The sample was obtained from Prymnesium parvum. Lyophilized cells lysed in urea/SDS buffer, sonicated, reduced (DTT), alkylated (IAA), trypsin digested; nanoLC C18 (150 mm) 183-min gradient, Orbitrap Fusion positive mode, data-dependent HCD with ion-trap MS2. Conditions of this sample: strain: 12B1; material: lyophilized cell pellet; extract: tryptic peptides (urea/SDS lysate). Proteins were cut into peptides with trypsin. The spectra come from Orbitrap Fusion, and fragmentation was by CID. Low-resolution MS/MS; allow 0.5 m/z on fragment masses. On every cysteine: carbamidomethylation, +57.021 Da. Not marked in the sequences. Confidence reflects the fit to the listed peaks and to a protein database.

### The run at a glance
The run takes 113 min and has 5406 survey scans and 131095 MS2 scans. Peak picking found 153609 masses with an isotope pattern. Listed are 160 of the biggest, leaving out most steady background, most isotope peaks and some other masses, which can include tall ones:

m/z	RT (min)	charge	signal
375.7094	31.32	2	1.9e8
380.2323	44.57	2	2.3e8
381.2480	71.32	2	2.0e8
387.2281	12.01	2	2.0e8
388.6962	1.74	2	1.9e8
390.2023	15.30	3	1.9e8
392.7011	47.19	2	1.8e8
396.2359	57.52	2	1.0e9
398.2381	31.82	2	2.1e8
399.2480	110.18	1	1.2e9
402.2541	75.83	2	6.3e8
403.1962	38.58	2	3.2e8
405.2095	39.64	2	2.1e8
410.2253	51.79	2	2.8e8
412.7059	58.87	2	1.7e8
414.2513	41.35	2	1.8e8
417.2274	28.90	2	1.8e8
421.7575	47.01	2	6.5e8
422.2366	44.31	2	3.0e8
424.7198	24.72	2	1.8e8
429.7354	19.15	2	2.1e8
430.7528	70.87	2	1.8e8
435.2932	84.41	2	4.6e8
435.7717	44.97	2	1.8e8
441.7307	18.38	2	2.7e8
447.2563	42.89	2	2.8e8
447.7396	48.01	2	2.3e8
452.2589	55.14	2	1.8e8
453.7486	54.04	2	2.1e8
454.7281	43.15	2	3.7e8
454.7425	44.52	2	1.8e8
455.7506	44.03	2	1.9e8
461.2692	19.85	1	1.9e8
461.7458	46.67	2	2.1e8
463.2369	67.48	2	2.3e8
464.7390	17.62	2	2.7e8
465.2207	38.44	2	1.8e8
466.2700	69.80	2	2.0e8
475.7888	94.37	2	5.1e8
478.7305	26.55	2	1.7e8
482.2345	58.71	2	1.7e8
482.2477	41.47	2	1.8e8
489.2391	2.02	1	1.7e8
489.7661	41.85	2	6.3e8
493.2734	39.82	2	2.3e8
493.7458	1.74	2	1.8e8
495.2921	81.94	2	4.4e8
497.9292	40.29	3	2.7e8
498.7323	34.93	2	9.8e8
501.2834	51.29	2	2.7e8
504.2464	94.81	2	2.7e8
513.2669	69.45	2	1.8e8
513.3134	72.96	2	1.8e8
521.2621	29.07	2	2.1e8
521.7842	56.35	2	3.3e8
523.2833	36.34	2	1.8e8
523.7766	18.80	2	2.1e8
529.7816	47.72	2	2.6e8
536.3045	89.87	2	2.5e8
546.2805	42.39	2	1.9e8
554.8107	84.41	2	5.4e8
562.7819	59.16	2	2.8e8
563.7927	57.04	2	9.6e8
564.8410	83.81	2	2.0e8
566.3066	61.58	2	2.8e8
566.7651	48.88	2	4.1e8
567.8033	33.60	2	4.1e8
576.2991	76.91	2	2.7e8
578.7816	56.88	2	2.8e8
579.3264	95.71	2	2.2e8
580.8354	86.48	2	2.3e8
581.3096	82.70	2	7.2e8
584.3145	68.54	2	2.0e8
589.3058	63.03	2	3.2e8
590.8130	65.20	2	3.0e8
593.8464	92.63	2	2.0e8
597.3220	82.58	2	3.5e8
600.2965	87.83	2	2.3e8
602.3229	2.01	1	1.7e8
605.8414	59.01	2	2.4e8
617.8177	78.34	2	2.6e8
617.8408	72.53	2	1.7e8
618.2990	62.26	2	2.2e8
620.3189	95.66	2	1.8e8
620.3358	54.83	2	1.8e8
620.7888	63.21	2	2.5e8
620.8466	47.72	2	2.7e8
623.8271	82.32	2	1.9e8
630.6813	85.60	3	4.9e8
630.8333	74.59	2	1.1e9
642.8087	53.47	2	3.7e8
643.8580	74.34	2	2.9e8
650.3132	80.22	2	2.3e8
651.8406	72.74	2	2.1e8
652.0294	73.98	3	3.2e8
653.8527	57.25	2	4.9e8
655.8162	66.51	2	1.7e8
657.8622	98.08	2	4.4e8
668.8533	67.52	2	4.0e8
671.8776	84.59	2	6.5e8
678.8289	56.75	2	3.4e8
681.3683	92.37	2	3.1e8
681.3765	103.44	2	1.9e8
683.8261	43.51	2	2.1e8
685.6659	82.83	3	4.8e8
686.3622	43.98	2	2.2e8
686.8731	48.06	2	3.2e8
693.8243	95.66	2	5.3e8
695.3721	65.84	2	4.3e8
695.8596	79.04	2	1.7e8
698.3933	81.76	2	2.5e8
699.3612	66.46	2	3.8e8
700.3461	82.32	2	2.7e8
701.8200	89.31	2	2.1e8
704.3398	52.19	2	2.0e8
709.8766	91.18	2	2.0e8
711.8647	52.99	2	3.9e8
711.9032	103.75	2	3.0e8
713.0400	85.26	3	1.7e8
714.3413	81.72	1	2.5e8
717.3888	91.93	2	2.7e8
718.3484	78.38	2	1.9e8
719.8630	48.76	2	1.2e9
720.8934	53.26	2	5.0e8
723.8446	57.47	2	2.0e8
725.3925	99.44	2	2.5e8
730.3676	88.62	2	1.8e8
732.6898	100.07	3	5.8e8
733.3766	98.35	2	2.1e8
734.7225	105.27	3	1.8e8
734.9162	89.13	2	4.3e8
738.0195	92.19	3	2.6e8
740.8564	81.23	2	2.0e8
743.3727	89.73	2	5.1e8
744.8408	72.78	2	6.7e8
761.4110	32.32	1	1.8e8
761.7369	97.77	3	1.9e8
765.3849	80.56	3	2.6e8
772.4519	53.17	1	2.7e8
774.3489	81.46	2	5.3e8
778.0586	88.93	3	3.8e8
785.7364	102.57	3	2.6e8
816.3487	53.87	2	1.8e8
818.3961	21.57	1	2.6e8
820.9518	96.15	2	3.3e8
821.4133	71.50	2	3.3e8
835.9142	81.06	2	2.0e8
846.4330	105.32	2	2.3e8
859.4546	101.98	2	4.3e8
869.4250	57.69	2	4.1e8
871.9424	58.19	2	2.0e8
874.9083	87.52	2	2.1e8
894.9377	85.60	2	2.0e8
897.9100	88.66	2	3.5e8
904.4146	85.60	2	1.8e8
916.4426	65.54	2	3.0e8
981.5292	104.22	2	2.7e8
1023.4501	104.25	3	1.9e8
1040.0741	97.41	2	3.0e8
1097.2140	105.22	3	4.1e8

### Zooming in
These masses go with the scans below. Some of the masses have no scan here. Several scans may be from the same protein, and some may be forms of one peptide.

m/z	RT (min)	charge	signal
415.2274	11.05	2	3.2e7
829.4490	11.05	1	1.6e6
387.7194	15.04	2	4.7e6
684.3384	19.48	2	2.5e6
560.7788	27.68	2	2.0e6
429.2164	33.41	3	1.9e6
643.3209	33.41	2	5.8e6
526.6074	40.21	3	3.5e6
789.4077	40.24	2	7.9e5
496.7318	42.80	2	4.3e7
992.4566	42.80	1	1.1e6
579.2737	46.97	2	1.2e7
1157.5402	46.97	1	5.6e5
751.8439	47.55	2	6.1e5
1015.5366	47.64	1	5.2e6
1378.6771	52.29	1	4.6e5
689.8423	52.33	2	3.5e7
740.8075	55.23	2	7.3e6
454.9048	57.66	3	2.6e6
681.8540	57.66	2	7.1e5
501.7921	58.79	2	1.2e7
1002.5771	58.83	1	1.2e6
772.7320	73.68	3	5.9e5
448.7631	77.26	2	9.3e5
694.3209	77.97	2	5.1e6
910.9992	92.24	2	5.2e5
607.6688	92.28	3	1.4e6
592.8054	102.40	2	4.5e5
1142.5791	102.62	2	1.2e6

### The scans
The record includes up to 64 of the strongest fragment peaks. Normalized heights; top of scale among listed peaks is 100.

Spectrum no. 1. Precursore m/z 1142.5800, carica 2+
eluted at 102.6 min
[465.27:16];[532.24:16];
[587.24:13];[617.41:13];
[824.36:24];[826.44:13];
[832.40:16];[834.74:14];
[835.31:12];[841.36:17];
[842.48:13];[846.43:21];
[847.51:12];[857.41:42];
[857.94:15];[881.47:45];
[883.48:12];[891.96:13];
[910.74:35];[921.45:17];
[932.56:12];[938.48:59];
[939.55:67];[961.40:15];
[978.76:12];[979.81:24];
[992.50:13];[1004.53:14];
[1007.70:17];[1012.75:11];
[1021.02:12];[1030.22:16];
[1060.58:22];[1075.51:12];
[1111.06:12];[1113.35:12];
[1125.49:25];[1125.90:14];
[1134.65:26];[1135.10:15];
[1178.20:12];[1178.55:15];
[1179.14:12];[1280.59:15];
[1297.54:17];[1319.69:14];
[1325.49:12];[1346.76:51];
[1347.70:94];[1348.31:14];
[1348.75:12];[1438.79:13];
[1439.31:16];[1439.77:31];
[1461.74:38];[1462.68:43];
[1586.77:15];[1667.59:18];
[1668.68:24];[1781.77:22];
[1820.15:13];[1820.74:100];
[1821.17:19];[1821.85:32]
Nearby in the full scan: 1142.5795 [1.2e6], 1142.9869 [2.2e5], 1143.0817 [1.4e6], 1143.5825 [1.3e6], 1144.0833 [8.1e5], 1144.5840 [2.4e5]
Peaks accounted for: -
Likeliest peptide: unassigned

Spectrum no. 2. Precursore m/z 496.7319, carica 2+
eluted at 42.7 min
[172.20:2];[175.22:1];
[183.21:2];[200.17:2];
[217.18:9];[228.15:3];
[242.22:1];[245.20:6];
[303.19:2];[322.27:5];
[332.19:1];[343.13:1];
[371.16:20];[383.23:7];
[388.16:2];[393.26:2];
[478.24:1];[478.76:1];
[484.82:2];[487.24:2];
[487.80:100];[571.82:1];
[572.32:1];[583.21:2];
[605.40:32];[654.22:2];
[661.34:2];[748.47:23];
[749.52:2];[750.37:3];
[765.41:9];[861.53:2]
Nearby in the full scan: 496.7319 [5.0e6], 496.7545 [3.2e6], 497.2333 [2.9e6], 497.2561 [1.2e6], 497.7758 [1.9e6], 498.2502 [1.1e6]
Peaks accounted for: {"322.27": "y2 +FR", "393.26": "y3 +A", "605.40": "y5 +PD", "765.41": "y6 +C", "383.23": "y6^2", "228.15": "b2 +QV", "748.47": "y6-NH3", "371.16": "b3-NH3", "654.22": "b6-NH3", "200.17": "a2", "487.80": "precursor-H2O^2", "749.52": "y6-NH3 iso1"}
Likeliest peptide: QVCPDAFR
Match probability: 0.99
From: 60S ribosomal protein L13a (AB1Y20_004092, A0AB34J6X0)

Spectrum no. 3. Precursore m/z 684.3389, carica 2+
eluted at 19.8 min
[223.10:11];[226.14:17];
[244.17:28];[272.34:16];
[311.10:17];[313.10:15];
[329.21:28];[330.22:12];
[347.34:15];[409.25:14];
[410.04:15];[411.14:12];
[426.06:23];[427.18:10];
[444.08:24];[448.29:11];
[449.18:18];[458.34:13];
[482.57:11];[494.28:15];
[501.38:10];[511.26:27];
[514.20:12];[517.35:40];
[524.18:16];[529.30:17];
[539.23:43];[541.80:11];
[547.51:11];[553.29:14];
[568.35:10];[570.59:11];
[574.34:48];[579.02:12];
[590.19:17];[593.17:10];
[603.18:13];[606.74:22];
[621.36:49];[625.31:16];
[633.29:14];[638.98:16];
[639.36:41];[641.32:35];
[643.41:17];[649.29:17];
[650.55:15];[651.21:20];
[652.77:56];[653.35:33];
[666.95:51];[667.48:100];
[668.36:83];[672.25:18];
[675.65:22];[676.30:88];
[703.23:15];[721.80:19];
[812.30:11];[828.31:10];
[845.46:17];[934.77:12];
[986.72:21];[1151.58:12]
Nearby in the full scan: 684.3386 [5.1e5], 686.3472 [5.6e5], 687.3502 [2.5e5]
Peaks accounted for: -
Likeliest peptide: unknown

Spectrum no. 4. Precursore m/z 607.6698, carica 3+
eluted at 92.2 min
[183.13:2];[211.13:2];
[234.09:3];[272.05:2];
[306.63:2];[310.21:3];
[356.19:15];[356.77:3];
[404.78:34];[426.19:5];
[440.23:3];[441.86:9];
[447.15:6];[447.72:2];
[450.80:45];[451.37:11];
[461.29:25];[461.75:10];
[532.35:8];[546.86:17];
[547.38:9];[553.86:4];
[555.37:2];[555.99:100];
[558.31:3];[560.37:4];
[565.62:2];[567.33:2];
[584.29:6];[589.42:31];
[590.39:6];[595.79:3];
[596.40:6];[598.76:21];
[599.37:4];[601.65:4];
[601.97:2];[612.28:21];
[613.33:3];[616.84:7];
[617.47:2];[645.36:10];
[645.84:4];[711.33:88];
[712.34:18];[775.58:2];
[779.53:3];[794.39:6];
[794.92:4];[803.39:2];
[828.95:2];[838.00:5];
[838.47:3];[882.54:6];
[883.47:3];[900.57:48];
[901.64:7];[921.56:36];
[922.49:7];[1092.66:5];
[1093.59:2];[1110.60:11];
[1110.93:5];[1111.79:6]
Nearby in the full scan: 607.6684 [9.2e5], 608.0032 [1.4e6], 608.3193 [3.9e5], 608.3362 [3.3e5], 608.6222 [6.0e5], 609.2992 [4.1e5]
Peaks accounted for: {"234.09": "y2 +SK", "532.35": "y5 +GQL", "589.42": "y6 +G", "900.57": "y9 +PTL", "450.80": "y9^2", "1110.60": "y11 +PL", "555.99": "y11^2", "426.19": "b4", "612.28": "b5 +W", "711.33": "b6 +V", "356.19": "b6^2", "404.78": "b7^2 +P", "921.56": "b8 +L", "461.29": "b8^2", "560.37": "b10^2 +PT", "616.84": "b11^2 +L", "645.36": "b12^2 +G", "794.39": "b15^2 +GQL", "838.00": "b16^2 +S", "882.54": "y9-H2O", "441.86": "y9-H2O^2", "1092.66": "y11-H2O", "546.86": "y11-H2O^2", "584.29": "a5", "590.39": "y6 iso1", "613.33": "b5 iso1", "712.34": "b6 iso1", "883.47": "y9-H2O iso1", "901.64": "y9 iso1", "922.49": "b8 iso1", "1093.59": "y11-H2O iso1"}
Likeliest peptide: RDPGWVPLPTLGGQLSK
Match probability: 0.99
From: Dynactin subunit 6 (AB1Y20_013688, A0AB34IHC6)

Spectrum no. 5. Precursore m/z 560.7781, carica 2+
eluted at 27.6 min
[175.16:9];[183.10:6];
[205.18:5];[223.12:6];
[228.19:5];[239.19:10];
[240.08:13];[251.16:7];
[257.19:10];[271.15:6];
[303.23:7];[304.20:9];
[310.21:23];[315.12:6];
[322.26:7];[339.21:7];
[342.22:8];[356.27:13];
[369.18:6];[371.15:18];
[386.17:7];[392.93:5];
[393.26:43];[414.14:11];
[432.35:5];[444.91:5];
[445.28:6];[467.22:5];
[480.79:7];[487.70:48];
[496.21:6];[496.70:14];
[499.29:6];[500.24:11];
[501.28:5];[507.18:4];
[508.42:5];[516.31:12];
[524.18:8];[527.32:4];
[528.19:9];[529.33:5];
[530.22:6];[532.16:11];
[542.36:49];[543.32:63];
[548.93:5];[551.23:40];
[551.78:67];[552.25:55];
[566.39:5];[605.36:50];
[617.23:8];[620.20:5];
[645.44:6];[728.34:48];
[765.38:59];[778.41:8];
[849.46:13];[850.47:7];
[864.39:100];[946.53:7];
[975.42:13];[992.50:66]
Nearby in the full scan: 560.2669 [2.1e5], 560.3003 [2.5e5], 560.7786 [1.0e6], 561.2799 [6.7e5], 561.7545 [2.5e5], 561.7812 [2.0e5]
Against scan 2, the neutral mass is about 128.09 Da heavier. Recurring here: that scan's y2, y3, y5 and y6. Shifted by that mass: that scan's b2 to 356.27 (b3 here).
Peaks accounted for: {"175.16": "y1 +R", "322.26": "y2 +F", "393.26": "y3 +A", "508.42": "y4 +D", "605.36": "y5 +P", "303.23": "y5^2", "765.38": "y6 +C", "864.39": "y7 +V", "992.50": "y8 +Q", "496.70": "y8^2", "257.19": "b2 +KQ", "356.27": "b3 +V", "516.31": "b4 +C", "728.34": "b6 +PD", "946.53": "b8 +AF", "304.20": "y2-H2O", "975.42": "y8-NH3", "239.19": "b2-H2O", "240.08": "b2-NH3", "339.21": "b3-NH3", "499.29": "b4-NH3", "551.78": "precursor-H2O^2"}
Likeliest peptide: KQVCPDAFR
Match probability: 0.99
From: 60S ribosomal protein L13a (AB1Y20_004092, A0AB34J6X0)

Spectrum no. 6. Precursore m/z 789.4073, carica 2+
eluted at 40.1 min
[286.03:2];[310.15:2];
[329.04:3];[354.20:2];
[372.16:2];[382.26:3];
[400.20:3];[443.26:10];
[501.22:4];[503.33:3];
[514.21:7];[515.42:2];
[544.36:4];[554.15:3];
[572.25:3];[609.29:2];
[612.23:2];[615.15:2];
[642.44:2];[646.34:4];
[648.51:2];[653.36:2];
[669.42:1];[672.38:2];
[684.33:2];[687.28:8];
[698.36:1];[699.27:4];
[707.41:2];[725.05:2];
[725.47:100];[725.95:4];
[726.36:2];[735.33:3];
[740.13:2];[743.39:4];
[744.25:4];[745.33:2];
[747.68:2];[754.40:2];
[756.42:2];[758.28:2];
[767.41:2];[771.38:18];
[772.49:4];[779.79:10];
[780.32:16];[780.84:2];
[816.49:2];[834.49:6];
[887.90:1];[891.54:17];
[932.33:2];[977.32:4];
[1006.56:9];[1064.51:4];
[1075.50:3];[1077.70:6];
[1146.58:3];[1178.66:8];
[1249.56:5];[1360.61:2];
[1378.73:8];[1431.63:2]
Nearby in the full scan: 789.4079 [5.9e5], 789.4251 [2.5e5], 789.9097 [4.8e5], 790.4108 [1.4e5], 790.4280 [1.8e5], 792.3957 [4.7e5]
Peaks accounted for: {"503.33": "y5", "834.49": "y8 +PYA", "891.54": "y9 +G", "1006.56": "y10 +D", "1077.70": "y11 +A", "1178.66": "y12 +T", "1249.56": "y13 +A", "1378.73": "y14 +E", "400.20": "b4", "501.22": "b5 +T", "572.25": "b6 +A", "687.28": "b7 +D", "1075.50": "b11", "1146.58": "b12 +A", "816.49": "y8-H2O", "382.26": "b4-H2O", "372.16": "a4", "544.36": "a6", "780.32": "precursor-H2O^2"}
Likeliest peptide: AKEATADGPYAATLAK
Match probability: 0.99
From: 60S ribosomal protein L13a (AB1Y20_004092, A0AB34J6X0)

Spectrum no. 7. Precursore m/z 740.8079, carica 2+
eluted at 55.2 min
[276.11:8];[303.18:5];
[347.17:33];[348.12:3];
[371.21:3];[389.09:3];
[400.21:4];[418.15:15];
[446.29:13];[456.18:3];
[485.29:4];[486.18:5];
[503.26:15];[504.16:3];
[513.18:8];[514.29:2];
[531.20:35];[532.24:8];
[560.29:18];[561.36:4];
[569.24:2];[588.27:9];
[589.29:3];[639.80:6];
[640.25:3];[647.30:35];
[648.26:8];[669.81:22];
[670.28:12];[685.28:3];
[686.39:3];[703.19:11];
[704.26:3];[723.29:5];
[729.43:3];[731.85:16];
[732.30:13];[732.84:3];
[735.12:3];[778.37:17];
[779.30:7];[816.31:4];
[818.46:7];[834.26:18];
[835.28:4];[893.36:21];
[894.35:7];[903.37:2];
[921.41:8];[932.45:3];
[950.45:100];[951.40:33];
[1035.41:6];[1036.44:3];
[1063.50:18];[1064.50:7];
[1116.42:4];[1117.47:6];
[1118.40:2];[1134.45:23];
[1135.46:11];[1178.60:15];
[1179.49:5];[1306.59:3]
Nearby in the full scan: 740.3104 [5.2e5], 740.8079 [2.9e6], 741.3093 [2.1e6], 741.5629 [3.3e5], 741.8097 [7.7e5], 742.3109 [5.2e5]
Peaks accounted for: {"347.17": "y3 +GDR", "446.29": "y4 +V", "560.29": "y5 +N", "647.30": "y6 +S", "778.37": "y7 +M", "893.36": "y8 +D", "950.45": "y9 +G", "1063.50": "y10 +I", "1178.60": "y11 +D", "669.81": "y12^2 +C", "303.18": "b3 +AAC", "418.15": "b4 +D", "531.20": "b5 +I", "588.27": "b6 +G", "703.19": "b7 +D", "834.26": "b8 +M", "921.41": "b9 +S", "1035.41": "b10 +N", "1134.45": "b11 +V", "1306.59": "b13 +GD", "932.45": "y9-H2O", "400.21": "b4-H2O", "513.18": "b5-H2O", "685.28": "b7-H2O", "816.31": "b8-H2O", "903.37": "b9-H2O", "1116.42": "b11-H2O", "1117.47": "b11-NH3", "503.26": "a5", "731.85": "precursor-H2O^2", "514.29": "b5-H2O iso1", "561.36": "y5 iso1", "589.29": "b6 iso1", "648.26": "y6 iso1", "704.26": "b7 iso1", "779.30": "y7 iso1", "835.28": "b8 iso1", "894.35": "y8 iso1", "951.40": "y9 iso1", "1036.44": "b10 iso1", "1064.50": "y10 iso1", "1118.40": "b11-NH3 iso1", "1135.46": "b11 iso1", "1179.49": "y11 iso1"}
Likeliest peptide: AACDIGDMSNVGDR
Match probability: 0.99
From: Dynactin subunit 6 (AB1Y20_013688, A0AB34IHC6)

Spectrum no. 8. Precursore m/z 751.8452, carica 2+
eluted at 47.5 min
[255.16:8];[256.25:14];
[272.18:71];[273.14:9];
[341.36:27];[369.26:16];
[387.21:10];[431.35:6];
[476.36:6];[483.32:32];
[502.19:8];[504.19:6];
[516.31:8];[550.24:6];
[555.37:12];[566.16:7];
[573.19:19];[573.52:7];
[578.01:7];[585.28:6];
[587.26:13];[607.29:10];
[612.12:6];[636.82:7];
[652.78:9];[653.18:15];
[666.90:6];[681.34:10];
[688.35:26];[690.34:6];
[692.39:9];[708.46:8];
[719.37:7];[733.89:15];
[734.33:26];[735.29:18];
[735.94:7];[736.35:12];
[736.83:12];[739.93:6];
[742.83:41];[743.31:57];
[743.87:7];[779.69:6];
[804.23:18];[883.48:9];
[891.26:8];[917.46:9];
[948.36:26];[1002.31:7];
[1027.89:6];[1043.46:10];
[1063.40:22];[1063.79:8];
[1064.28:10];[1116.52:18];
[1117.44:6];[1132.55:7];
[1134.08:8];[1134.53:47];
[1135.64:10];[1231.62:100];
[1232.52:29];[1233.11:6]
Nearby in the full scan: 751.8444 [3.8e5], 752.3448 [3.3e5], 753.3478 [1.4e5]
Peaks accounted for: {"272.18": "y2 +PR", "387.21": "y3 +D", "516.31": "y4 +E", "587.26": "y5 +A", "804.23": "y7 +GC", "891.26": "y8 +S", "948.36": "y9 +G", "1063.40": "y10 +D", "1134.53": "y11 +A", "652.78": "y13^2 +GI", "256.25": "b3 +VVG", "369.26": "b4 +I", "555.37": "b6 +AD", "1116.52": "b12", "1231.62": "b13 +D", "255.16": "y2-NH3", "681.34": "b8-H2O", "341.36": "a4", "743.31": "precursor-H2O^2", "1135.64": "y11 iso1", "1232.52": "b13 iso1"}
Likeliest peptide: VVGIADGSGCAEDPR
Match probability: 0.99
From: Glutamate/phenylalanine/leucine/valine/L-tryptophan dehydrogenase C-terminal domain-containing protein (AB1Y20_015066, A0AB34JZN8)

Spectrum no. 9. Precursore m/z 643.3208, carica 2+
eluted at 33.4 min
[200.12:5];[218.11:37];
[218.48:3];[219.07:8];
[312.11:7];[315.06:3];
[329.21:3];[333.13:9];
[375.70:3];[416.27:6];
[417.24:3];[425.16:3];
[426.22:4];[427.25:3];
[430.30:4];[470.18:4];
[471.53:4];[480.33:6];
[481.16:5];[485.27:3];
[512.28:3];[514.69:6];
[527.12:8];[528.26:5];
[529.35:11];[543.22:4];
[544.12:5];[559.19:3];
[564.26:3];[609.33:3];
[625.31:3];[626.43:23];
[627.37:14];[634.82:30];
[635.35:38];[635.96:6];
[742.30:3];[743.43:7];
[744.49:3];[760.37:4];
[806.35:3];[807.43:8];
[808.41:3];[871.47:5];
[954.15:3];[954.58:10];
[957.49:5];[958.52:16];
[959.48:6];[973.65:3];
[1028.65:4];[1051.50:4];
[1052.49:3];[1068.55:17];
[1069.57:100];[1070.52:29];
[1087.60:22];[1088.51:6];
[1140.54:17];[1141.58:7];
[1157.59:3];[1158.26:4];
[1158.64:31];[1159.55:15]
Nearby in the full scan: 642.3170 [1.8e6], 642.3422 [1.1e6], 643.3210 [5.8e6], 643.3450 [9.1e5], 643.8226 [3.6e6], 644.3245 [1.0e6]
Peaks accounted for: {"218.11": "y2 +AK", "333.13": "y3 +D", "480.33": "y4 +F", "742.30": "y6 +VY", "957.49": "y8 +SQ", "1157.59": "y10 +AE", "329.21": "b3 +KAE", "416.27": "b4 +S", "806.35": "b7 +QVY", "1068.55": "b9 +FD", "315.06": "y3-H2O", "1140.54": "y10-NH3", "312.11": "b3-NH3", "527.12": "b5-NH3", "1051.50": "b9-NH3", "626.43": "b6-NH3 or y5-NH3", "1141.58": "y10-NH3 iso1"}
Likeliest peptide: KAESQVYFDAK
Match probability: 0.99
From: 60S ribosomal protein L13a (AB1Y20_004092, A0AB34J6X0)

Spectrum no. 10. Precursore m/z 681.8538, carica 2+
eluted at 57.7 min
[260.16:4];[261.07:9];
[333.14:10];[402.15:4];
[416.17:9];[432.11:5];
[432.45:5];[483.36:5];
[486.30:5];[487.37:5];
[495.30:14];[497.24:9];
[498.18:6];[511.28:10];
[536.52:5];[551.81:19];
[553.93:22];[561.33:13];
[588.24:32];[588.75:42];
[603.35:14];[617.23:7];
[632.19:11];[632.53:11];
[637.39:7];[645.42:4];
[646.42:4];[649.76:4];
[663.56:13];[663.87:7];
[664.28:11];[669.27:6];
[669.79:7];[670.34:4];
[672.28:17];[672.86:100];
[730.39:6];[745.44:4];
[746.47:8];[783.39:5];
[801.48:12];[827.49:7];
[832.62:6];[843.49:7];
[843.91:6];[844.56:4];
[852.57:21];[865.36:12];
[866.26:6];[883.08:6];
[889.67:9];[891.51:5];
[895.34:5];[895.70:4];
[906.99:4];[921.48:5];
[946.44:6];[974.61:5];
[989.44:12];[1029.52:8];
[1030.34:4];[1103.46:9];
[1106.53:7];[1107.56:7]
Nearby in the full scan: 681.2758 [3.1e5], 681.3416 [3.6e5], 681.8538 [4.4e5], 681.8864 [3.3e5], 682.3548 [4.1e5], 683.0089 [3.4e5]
Peaks accounted for: {"260.16": "y2 +IK", "536.52": "y4 +YL", "637.39": "y5 +T", "852.57": "y7 +SQ", "989.44": "y8 +H", "495.30": "y8^2", "551.81": "y9^2 +I", "261.07": "b2 +ME", "511.28": "b4 +IH", "827.49": "b7 +SQT", "1103.46": "b9 +YL", "483.36": "a4", "672.86": "precursor-H2O^2"}
Likeliest peptide: MEIHSQTYLIK
Match probability: 0.99
From: Dynactin subunit 6 (AB1Y20_013688, A0AB34IHC6)

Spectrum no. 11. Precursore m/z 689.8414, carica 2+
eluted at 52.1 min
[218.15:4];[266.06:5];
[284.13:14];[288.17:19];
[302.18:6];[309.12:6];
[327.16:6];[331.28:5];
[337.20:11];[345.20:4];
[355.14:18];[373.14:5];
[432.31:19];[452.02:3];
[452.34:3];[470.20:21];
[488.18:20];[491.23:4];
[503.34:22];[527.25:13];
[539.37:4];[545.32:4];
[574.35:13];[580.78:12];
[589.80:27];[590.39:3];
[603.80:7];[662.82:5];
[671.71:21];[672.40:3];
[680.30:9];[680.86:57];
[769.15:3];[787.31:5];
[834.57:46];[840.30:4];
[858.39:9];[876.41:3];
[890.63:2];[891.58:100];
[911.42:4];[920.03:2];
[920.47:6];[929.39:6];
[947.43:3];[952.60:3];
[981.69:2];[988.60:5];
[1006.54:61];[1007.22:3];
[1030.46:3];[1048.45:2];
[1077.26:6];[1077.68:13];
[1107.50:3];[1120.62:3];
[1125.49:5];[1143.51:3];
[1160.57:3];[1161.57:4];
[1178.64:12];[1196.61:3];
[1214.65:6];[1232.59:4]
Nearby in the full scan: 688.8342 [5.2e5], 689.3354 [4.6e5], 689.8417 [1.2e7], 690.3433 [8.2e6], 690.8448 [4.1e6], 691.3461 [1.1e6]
Compared with scan 6, this peptide measures about 199.13 Da lighter. The peaks in common include that scan's y5, y8, y9, y10, y11 and y12. Shifted by that mass: scan 6's b5 to 302.18 (b3 here), b6 to 373.14 (b4 here), b7 to 488.18 (b5 here), b11 to 876.41 (b9 here), b12 to 947.43 (b10 here).
Peaks accounted for: {"218.15": "y2 +AK", "331.28": "y3 +L", "432.31": "y4 +T", "503.34": "y5 +A", "574.35": "y6 +A", "834.57": "y8 +PY", "891.58": "y9 +G", "1006.54": "y10 +D", "1077.68": "y11 +A", "539.37": "y11^2", "1178.64": "y12 +T", "589.80": "y12^2", "302.18": "b3 +EAT", "373.14": "b4 +A", "488.18": "b5 +D", "545.32": "b6 +G", "876.41": "b9 +PYA", "947.43": "b10 +A", "1048.45": "b11 +T", "988.60": "y10-H2O", "1160.57": "y12-H2O", "580.78": "y12-H2O^2", "284.13": "b3-H2O", "355.14": "b4-H2O", "470.20": "b5-H2O", "527.25": "b6-H2O", "787.31": "b8-H2O", "858.39": "b9-H2O", "929.39": "b10-H2O", "1030.46": "b11-H2O", "1143.51": "b12-H2O", "1214.65": "b13-H2O", "345.20": "a4", "680.86": "precursor-H2O^2"}
Likeliest peptide: EATADGPYAATLAK
Match probability: 0.99
From: 60S ribosomal protein L13a (AB1Y20_004092, A0AB34J6X0)

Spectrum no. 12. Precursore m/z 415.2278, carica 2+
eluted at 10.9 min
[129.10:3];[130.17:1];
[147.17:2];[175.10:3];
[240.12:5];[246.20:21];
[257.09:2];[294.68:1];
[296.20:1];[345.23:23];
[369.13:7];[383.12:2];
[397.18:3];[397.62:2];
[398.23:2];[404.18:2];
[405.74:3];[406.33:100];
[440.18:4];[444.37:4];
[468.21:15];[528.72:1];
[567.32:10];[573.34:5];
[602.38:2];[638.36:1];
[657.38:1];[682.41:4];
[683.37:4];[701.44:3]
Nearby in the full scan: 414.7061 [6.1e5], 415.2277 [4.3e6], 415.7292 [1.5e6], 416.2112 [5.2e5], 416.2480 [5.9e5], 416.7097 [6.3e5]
Peaks accounted for: {"175.10": "y1 +R", "246.20": "y2 +A", "345.23": "y3 +V", "444.37": "y4 +V", "573.34": "y5 +E", "701.44": "y6 +Q", "240.12": "b2-NH3", "369.13": "b3-NH3", "468.21": "b4-NH3", "567.32": "b5-NH3", "406.33": "precursor-H2O^2"}
Likeliest peptide: QQEVVAR
Match probability: 0.99
From: 60S ribosomal protein L13a (AB1Y20_004092, A0AB34J6X0)

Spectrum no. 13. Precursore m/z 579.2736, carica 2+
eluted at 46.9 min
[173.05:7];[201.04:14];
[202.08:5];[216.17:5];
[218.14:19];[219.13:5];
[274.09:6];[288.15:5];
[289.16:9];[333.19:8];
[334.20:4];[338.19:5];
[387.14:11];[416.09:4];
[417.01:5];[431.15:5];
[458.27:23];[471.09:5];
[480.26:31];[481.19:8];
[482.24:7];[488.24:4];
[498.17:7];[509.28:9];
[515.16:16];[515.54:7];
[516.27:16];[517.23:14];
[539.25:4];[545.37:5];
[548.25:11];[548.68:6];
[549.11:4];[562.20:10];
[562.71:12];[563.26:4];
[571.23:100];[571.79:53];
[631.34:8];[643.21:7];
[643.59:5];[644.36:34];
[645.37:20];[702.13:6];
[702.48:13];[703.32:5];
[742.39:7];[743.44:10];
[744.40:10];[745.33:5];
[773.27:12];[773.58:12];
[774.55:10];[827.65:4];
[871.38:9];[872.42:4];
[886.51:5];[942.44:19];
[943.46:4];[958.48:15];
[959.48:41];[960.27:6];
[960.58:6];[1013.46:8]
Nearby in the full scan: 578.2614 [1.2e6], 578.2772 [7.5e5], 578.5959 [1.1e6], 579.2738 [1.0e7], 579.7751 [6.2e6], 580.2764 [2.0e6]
Against scan 9, this peptide measures about 128.09 Da lighter. Recurring here: scan 9's y2, y3, y4 and y6. Shifted by that mass: that scan's b3 to 201.04 (b2 here), b4 to 288.15 (b3 here).
Peaks accounted for: {"218.14": "y2 +AK", "333.19": "y3 +D", "480.26": "y4 +F", "643.21": "y5 +Y", "742.39": "y6 +V", "201.04": "b2 +AE", "288.15": "b3 +S", "416.09": "b4 +Q", "515.16": "b5 +V", "498.17": "b5-NH3", "173.05": "a2", "571.23": "precursor-NH3^2", "481.19": "y4 iso1"}
Likeliest peptide: AESQVYFDAK
Match probability: 0.99
From: 60S ribosomal protein L13a (AB1Y20_004092, A0AB34J6X0)

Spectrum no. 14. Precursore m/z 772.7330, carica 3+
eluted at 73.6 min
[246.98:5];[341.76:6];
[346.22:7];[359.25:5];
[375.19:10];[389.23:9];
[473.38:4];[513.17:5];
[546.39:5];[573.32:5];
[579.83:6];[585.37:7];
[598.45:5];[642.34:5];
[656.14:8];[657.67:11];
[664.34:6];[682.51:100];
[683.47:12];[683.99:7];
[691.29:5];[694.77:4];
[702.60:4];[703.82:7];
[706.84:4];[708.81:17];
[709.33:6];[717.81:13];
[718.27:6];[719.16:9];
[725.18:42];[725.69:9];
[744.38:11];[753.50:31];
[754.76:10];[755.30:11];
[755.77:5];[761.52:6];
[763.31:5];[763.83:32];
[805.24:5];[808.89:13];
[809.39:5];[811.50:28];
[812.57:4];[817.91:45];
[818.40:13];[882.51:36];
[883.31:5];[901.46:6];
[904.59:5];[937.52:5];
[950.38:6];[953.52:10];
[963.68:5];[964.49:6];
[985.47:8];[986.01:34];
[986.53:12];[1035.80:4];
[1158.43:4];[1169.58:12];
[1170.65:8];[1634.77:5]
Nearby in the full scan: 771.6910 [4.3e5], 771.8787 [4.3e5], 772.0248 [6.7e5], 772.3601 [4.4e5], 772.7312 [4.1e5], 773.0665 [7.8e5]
Peaks accounted for: {"585.37": "y5", "341.76": "y6^2 +P", "811.50": "y7 +E", "882.51": "y8 +A", "953.52": "y9 +A", "683.99": "y13^2", "901.46": "y18^2", "950.38": "b11", "717.81": "b16^2", "753.50": "b17^2 +A", "1634.77": "b18 +E", "817.91": "b18^2", "664.34": "y6-H2O", "708.81": "b16-H2O^2", "744.38": "b17-H2O^2", "682.51": "y6 or b15^2", "808.89": "y15^2 or b18-H2O^2", "986.01": "y20-H2O^2 or y20-NH3^2", "812.57": "y7 iso1", "883.31": "y8 iso1"}
Likeliest peptide: VGATDAGAGHLPQTSAAEPPSILR
Match probability: 0.90
From: Serine hydroxymethyltransferase (AB1Y20_004984, A0AB34J474)

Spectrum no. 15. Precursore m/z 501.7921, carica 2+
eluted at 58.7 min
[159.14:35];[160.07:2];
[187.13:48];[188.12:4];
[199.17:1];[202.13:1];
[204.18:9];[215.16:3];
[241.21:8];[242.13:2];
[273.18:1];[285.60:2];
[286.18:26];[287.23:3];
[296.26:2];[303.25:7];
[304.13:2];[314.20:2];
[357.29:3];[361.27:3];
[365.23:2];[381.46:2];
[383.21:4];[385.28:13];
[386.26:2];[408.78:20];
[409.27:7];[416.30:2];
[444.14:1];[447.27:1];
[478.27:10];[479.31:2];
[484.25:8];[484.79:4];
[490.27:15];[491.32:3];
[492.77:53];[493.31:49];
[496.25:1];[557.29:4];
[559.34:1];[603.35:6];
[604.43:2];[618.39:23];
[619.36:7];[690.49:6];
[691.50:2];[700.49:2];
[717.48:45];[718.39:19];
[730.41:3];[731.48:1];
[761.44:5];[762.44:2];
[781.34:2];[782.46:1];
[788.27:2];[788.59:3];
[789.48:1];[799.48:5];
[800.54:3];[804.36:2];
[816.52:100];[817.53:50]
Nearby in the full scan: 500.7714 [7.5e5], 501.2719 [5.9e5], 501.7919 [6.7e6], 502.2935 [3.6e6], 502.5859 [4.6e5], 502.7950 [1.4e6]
Peaks accounted for: {"204.18": "y2 +GK", "303.25": "y3 +V", "416.30": "y4 +I", "618.39": "y6 +DS", "717.48": "y7 +V", "816.52": "y8 +V", "408.78": "y8^2", "187.13": "b2 +SV", "286.18": "b3 +V", "385.28": "b4 +V", "159.14": "a2", "357.29": "a4", "492.77": "precursor-H2O^2", "386.26": "b4 iso1", "619.36": "y6 iso1", "718.39": "y7 iso1", "817.53": "y8 iso1"}
Likeliest peptide: SVVVDSIVGK
Match probability: 0.99
From: Dynactin subunit 6 (AB1Y20_013688, A0AB34IHC6)

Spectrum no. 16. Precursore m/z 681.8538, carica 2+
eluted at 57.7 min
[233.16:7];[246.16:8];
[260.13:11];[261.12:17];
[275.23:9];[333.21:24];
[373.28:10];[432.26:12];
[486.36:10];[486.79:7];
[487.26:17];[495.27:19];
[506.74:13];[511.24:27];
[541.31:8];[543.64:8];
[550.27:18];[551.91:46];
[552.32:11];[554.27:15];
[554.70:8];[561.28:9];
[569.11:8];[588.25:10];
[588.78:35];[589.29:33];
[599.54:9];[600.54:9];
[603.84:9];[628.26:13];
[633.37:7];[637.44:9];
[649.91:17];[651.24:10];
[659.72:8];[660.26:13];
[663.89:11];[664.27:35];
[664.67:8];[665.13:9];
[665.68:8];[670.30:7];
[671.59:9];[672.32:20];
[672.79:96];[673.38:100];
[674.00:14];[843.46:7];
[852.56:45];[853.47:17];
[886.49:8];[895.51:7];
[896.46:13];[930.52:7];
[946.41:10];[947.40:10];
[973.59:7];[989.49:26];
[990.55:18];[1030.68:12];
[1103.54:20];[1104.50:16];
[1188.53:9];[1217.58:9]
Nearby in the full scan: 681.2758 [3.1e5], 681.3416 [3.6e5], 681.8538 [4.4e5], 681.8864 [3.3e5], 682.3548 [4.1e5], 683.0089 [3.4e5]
The same precursor as scan 10 and at about the same time. Recurring here: scan 10's b4, b9, y2, y5, y7, y8, y8^2 and y9^2.
Peaks accounted for: {"260.13": "y2 +IK", "373.28": "y3 +L", "637.44": "y5 +TY", "852.56": "y7 +SQ", "989.49": "y8 +H", "495.27": "y8^2", "551.91": "y9^2 +I", "261.12": "b2 +ME", "511.24": "b4 +IH", "1103.54": "b9", "973.59": "b8-NH3", "233.16": "a2", "672.79": "precursor-H2O^2", "853.47": "y7 iso1", "1104.50": "b9 iso1"}
Likeliest peptide: MEIHSQTYLIK
Match probability: 0.99
From: Dynactin subunit 6 (AB1Y20_013688, A0AB34IHC6)

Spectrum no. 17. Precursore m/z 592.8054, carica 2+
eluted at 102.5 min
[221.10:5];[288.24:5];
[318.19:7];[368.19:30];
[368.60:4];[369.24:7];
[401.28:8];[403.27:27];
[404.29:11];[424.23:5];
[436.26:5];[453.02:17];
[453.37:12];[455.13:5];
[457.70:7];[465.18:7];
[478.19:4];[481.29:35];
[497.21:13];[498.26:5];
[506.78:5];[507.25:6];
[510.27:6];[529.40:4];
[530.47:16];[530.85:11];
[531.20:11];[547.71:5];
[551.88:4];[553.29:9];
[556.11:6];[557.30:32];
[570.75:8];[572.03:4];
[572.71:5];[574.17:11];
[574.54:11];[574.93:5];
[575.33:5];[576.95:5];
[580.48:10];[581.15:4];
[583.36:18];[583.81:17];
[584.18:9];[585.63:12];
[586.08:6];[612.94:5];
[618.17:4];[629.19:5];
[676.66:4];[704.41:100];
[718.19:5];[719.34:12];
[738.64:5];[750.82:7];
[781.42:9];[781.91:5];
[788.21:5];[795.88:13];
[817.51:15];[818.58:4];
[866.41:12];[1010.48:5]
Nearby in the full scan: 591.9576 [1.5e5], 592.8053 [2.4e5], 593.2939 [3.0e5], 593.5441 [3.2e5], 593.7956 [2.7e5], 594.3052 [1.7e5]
Peaks accounted for: {"478.19": "y4", "704.41": "y6 +PE", "817.51": "y7 +L", "221.10": "b2 +YG", "368.19": "b3 +F", "481.29": "b4 +L", "1010.48": "b9", "453.37": "a4", "583.81": "precursor-H2O^2", "818.58": "y7 iso1"}
Likeliest peptide: YGFLPEFVGR
Match probability: 0.75
From: ClpX-type ZB domain-containing protein (AB1Y20_014867, A0AB34JV24), if the peptide is right

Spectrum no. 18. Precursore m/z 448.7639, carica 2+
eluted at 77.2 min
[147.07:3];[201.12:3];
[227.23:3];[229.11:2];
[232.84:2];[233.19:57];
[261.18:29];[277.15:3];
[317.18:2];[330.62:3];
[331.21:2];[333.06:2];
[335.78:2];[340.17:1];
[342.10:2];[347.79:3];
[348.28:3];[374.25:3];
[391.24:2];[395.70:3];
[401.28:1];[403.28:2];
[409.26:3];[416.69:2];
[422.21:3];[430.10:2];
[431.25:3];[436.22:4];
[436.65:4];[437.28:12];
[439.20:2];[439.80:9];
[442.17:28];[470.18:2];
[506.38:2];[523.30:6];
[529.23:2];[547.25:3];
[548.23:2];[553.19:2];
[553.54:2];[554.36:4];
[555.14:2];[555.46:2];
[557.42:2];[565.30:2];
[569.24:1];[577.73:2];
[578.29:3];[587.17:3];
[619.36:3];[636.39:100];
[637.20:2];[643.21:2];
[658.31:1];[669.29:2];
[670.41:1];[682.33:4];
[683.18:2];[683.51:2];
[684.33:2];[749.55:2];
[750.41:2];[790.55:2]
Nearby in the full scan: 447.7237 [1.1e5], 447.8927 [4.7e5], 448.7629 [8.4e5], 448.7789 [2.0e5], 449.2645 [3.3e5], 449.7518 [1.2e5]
Peaks accounted for: {"147.07": "y1 +K", "409.26": "y3 +YV", "523.30": "y4 +N", "636.39": "y5 +L", "261.18": "b2 +FI", "374.25": "b3 +L", "619.36": "y5-NH3", "233.19": "a2", "439.80": "precursor-H2O^2", "637.20": "y5 iso1"}
Likeliest peptide: FILNYVK
Match probability: 0.95
From: Cyclin-like domain-containing protein (AB1Y20_011568, A0AB34IK58)

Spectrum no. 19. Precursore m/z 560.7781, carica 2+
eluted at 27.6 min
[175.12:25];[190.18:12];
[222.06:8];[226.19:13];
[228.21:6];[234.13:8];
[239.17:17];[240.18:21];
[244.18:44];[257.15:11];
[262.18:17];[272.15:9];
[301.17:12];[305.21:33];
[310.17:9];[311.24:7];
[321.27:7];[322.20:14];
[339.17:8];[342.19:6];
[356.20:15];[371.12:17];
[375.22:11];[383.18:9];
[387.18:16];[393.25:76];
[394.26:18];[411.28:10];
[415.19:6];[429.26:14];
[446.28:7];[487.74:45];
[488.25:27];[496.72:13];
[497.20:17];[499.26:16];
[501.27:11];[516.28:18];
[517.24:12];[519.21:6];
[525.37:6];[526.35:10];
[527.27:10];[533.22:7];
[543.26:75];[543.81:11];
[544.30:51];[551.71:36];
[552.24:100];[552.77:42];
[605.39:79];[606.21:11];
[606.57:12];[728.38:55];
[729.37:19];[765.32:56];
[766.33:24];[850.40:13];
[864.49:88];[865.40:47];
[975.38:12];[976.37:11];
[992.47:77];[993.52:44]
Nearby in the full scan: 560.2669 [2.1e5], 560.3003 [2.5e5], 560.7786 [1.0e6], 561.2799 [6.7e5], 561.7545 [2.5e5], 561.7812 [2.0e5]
The same precursor as scan 5 and at about the same time. Shared peaks include scan 5's y1, y2, y3, y5, y6, y7, y8 and y8^2.
Peaks accounted for: {"175.12": "y1 +R", "322.20": "y2 +F", "393.25": "y3 +A", "605.39": "y5 +PD", "765.32": "y6 +C", "383.18": "y6^2", "864.49": "y7 +V", "992.47": "y8 +Q", "496.72": "y8^2", "257.15": "b2 +KQ", "356.20": "b3 +V", "516.28": "b4 +C", "728.38": "b6 +PD", "305.21": "y2-NH3", "375.22": "y3-H2O", "239.17": "b2-H2O", "240.18": "b2-NH3", "339.17": "b3-NH3", "499.26": "b4-NH3", "552.24": "precursor-H2O^2", "552.77": "precursor-NH3^2", "394.26": "y3 iso1", "606.21": "y5 iso1", "729.37": "b6 iso1", "766.33": "y6 iso1", "865.40": "y7 iso1", "993.52": "y8 iso1"}
Likeliest peptide: KQVCPDAFR
Match probability: 0.99
From: 60S ribosomal protein L13a (AB1Y20_004092, A0AB34J6X0)

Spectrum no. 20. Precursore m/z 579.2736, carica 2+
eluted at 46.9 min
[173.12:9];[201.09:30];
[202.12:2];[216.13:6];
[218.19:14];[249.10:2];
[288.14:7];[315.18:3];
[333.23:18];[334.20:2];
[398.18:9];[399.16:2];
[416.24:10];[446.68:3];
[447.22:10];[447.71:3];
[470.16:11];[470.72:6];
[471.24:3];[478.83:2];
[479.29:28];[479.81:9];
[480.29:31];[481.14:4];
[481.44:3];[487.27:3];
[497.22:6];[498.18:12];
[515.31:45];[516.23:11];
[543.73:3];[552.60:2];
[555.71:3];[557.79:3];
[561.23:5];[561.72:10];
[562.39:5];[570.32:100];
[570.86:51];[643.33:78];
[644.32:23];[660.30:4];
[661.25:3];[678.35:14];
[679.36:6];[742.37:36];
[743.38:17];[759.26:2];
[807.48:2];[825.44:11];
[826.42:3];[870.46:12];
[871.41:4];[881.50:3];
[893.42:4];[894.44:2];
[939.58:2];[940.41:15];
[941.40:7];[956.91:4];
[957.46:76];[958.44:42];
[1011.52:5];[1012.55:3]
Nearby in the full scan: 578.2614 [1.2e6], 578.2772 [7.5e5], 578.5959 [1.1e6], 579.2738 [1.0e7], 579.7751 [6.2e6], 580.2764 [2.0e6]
Same precursor as scan 13 and at about the same time. Shared peaks include that scan's b3, b4, b5, y2, y3, y4, y5 and y6.
Peaks accounted for: {"218.19": "y2 +AK", "333.23": "y3 +D", "480.29": "y4 +F", "643.33": "y5 +Y", "742.37": "y6 +V", "870.46": "y7 +Q", "957.46": "y8 +S", "479.29": "y8^2", "201.09": "b2 +AE", "288.14": "b3 +S", "416.24": "b4 +Q", "515.31": "b5 +V", "678.35": "b6 +Y", "825.44": "b7 +F", "940.41": "b8 +D", "1011.52": "b9 +A", "315.18": "y3-H2O", "939.58": "y8-H2O", "398.18": "b4-H2O", "497.22": "b5-H2O", "498.18": "b5-NH3", "660.30": "b6-H2O", "807.48": "b7-H2O", "173.12": "a2", "487.27": "a5", "570.32": "precursor-H2O^2", "481.14": "y4 iso1", "516.23": "b5 iso1", "644.32": "y5 iso1", "679.36": "b6 iso1", "743.38": "y6 iso1", "826.42": "b7 iso1", "871.41": "y7 iso1", "941.40": "b8 iso1", "958.44": "y8 iso1", "1012.55": "b9 iso1"}
Likeliest peptide: AESQVYFDAK
Match probability: 0.99
From: 60S ribosomal protein L13a (AB1Y20_004092, A0AB34J6X0)

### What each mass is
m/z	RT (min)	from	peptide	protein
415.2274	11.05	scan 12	QQEVVAR	60S ribosomal protein L13a (A0AB34J6X0)
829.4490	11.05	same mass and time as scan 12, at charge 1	QQEVVAR	60S ribosomal protein L13a (A0AB34J6X0)
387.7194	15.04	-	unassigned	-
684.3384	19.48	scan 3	unassigned	-
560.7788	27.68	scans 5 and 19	KQVCPDAFR	60S ribosomal protein L13a (A0AB34J6X0)
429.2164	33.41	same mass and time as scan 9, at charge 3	KAESQVYFDAK	60S ribosomal protein L13a (A0AB34J6X0)
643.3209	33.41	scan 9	KAESQVYFDAK	60S ribosomal protein L13a (A0AB34J6X0)
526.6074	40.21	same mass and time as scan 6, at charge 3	AKEATADGPYAATLAK	60S ribosomal protein L13a (A0AB34J6X0)
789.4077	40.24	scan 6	AKEATADGPYAATLAK	60S ribosomal protein L13a (A0AB34J6X0)
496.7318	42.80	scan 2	QVCPDAFR	60S ribosomal protein L13a (A0AB34J6X0)
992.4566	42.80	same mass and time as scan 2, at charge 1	QVCPDAFR	60S ribosomal protein L13a (A0AB34J6X0)
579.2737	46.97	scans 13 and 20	AESQVYFDAK	60S ribosomal protein L13a (A0AB34J6X0)
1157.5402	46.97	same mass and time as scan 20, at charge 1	AESQVYFDAK	60S ribosomal protein L13a (A0AB34J6X0)
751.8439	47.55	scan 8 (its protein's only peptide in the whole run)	VVGIADGSGCAEDPR	Glutamate/phenylalanine/leucine/valine/L-tryptophan dehydrogenase C-terminal domain-containing protein (A0AB34JZN8) (rests on one peptide)
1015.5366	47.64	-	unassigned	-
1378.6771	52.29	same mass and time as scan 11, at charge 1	EATADGPYAATLAK	60S ribosomal protein L13a (A0AB34J6X0)
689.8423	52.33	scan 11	EATADGPYAATLAK	60S ribosomal protein L13a (A0AB34J6X0)
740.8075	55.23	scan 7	AACDIGDMSNVGDR	Dynactin subunit 6 (A0AB34IHC6)
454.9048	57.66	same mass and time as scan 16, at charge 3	MEIHSQTYLIK	Dynactin subunit 6 (A0AB34IHC6)
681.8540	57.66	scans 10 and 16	MEIHSQTYLIK	Dynactin subunit 6 (A0AB34IHC6)
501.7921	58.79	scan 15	SVVVDSIVGK	Dynactin subunit 6 (A0AB34IHC6)
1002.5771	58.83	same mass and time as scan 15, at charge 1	SVVVDSIVGK	Dynactin subunit 6 (A0AB34IHC6)
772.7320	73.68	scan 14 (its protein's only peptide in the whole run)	VGATDAGAGHLPQTSAAEPPSILR	Serine hydroxymethyltransferase (A0AB34J474) (rests on one peptide)
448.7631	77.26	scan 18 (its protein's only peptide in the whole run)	FILNYVK	Cyclin-like domain-containing protein (A0AB34IK58) (rests on one peptide)
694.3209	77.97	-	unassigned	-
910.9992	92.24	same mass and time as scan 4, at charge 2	RDPGWVPLPTLGGQLSK	Dynactin subunit 6 (A0AB34IHC6)
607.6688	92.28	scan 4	RDPGWVPLPTLGGQLSK	Dynactin subunit 6 (A0AB34IHC6)
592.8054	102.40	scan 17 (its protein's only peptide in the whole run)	YGFLPEFVGR (uncertain)	ClpX-type ZB domain-containing protein (A0AB34JV24), if the peptide is right (rests on one peptide)
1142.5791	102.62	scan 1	unassigned	-

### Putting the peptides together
- Scans 2, 5, 6, 9, 11, 12, 13, 19 and 20: 7 peptides of 60S ribosomal protein L13a (AB1Y20_004092, A0AB34J6X0). These scans cover residues 116-124, 148-154, 160-170 and 180-195 of its 198 residues.
- Scans 4, 7, 10, 15 and 16: 4 peptides of Dynactin subunit 6 (AB1Y20_013688, A0AB34IHC6). These scans cover residues 106-129 and 252-279 of its 279 residues.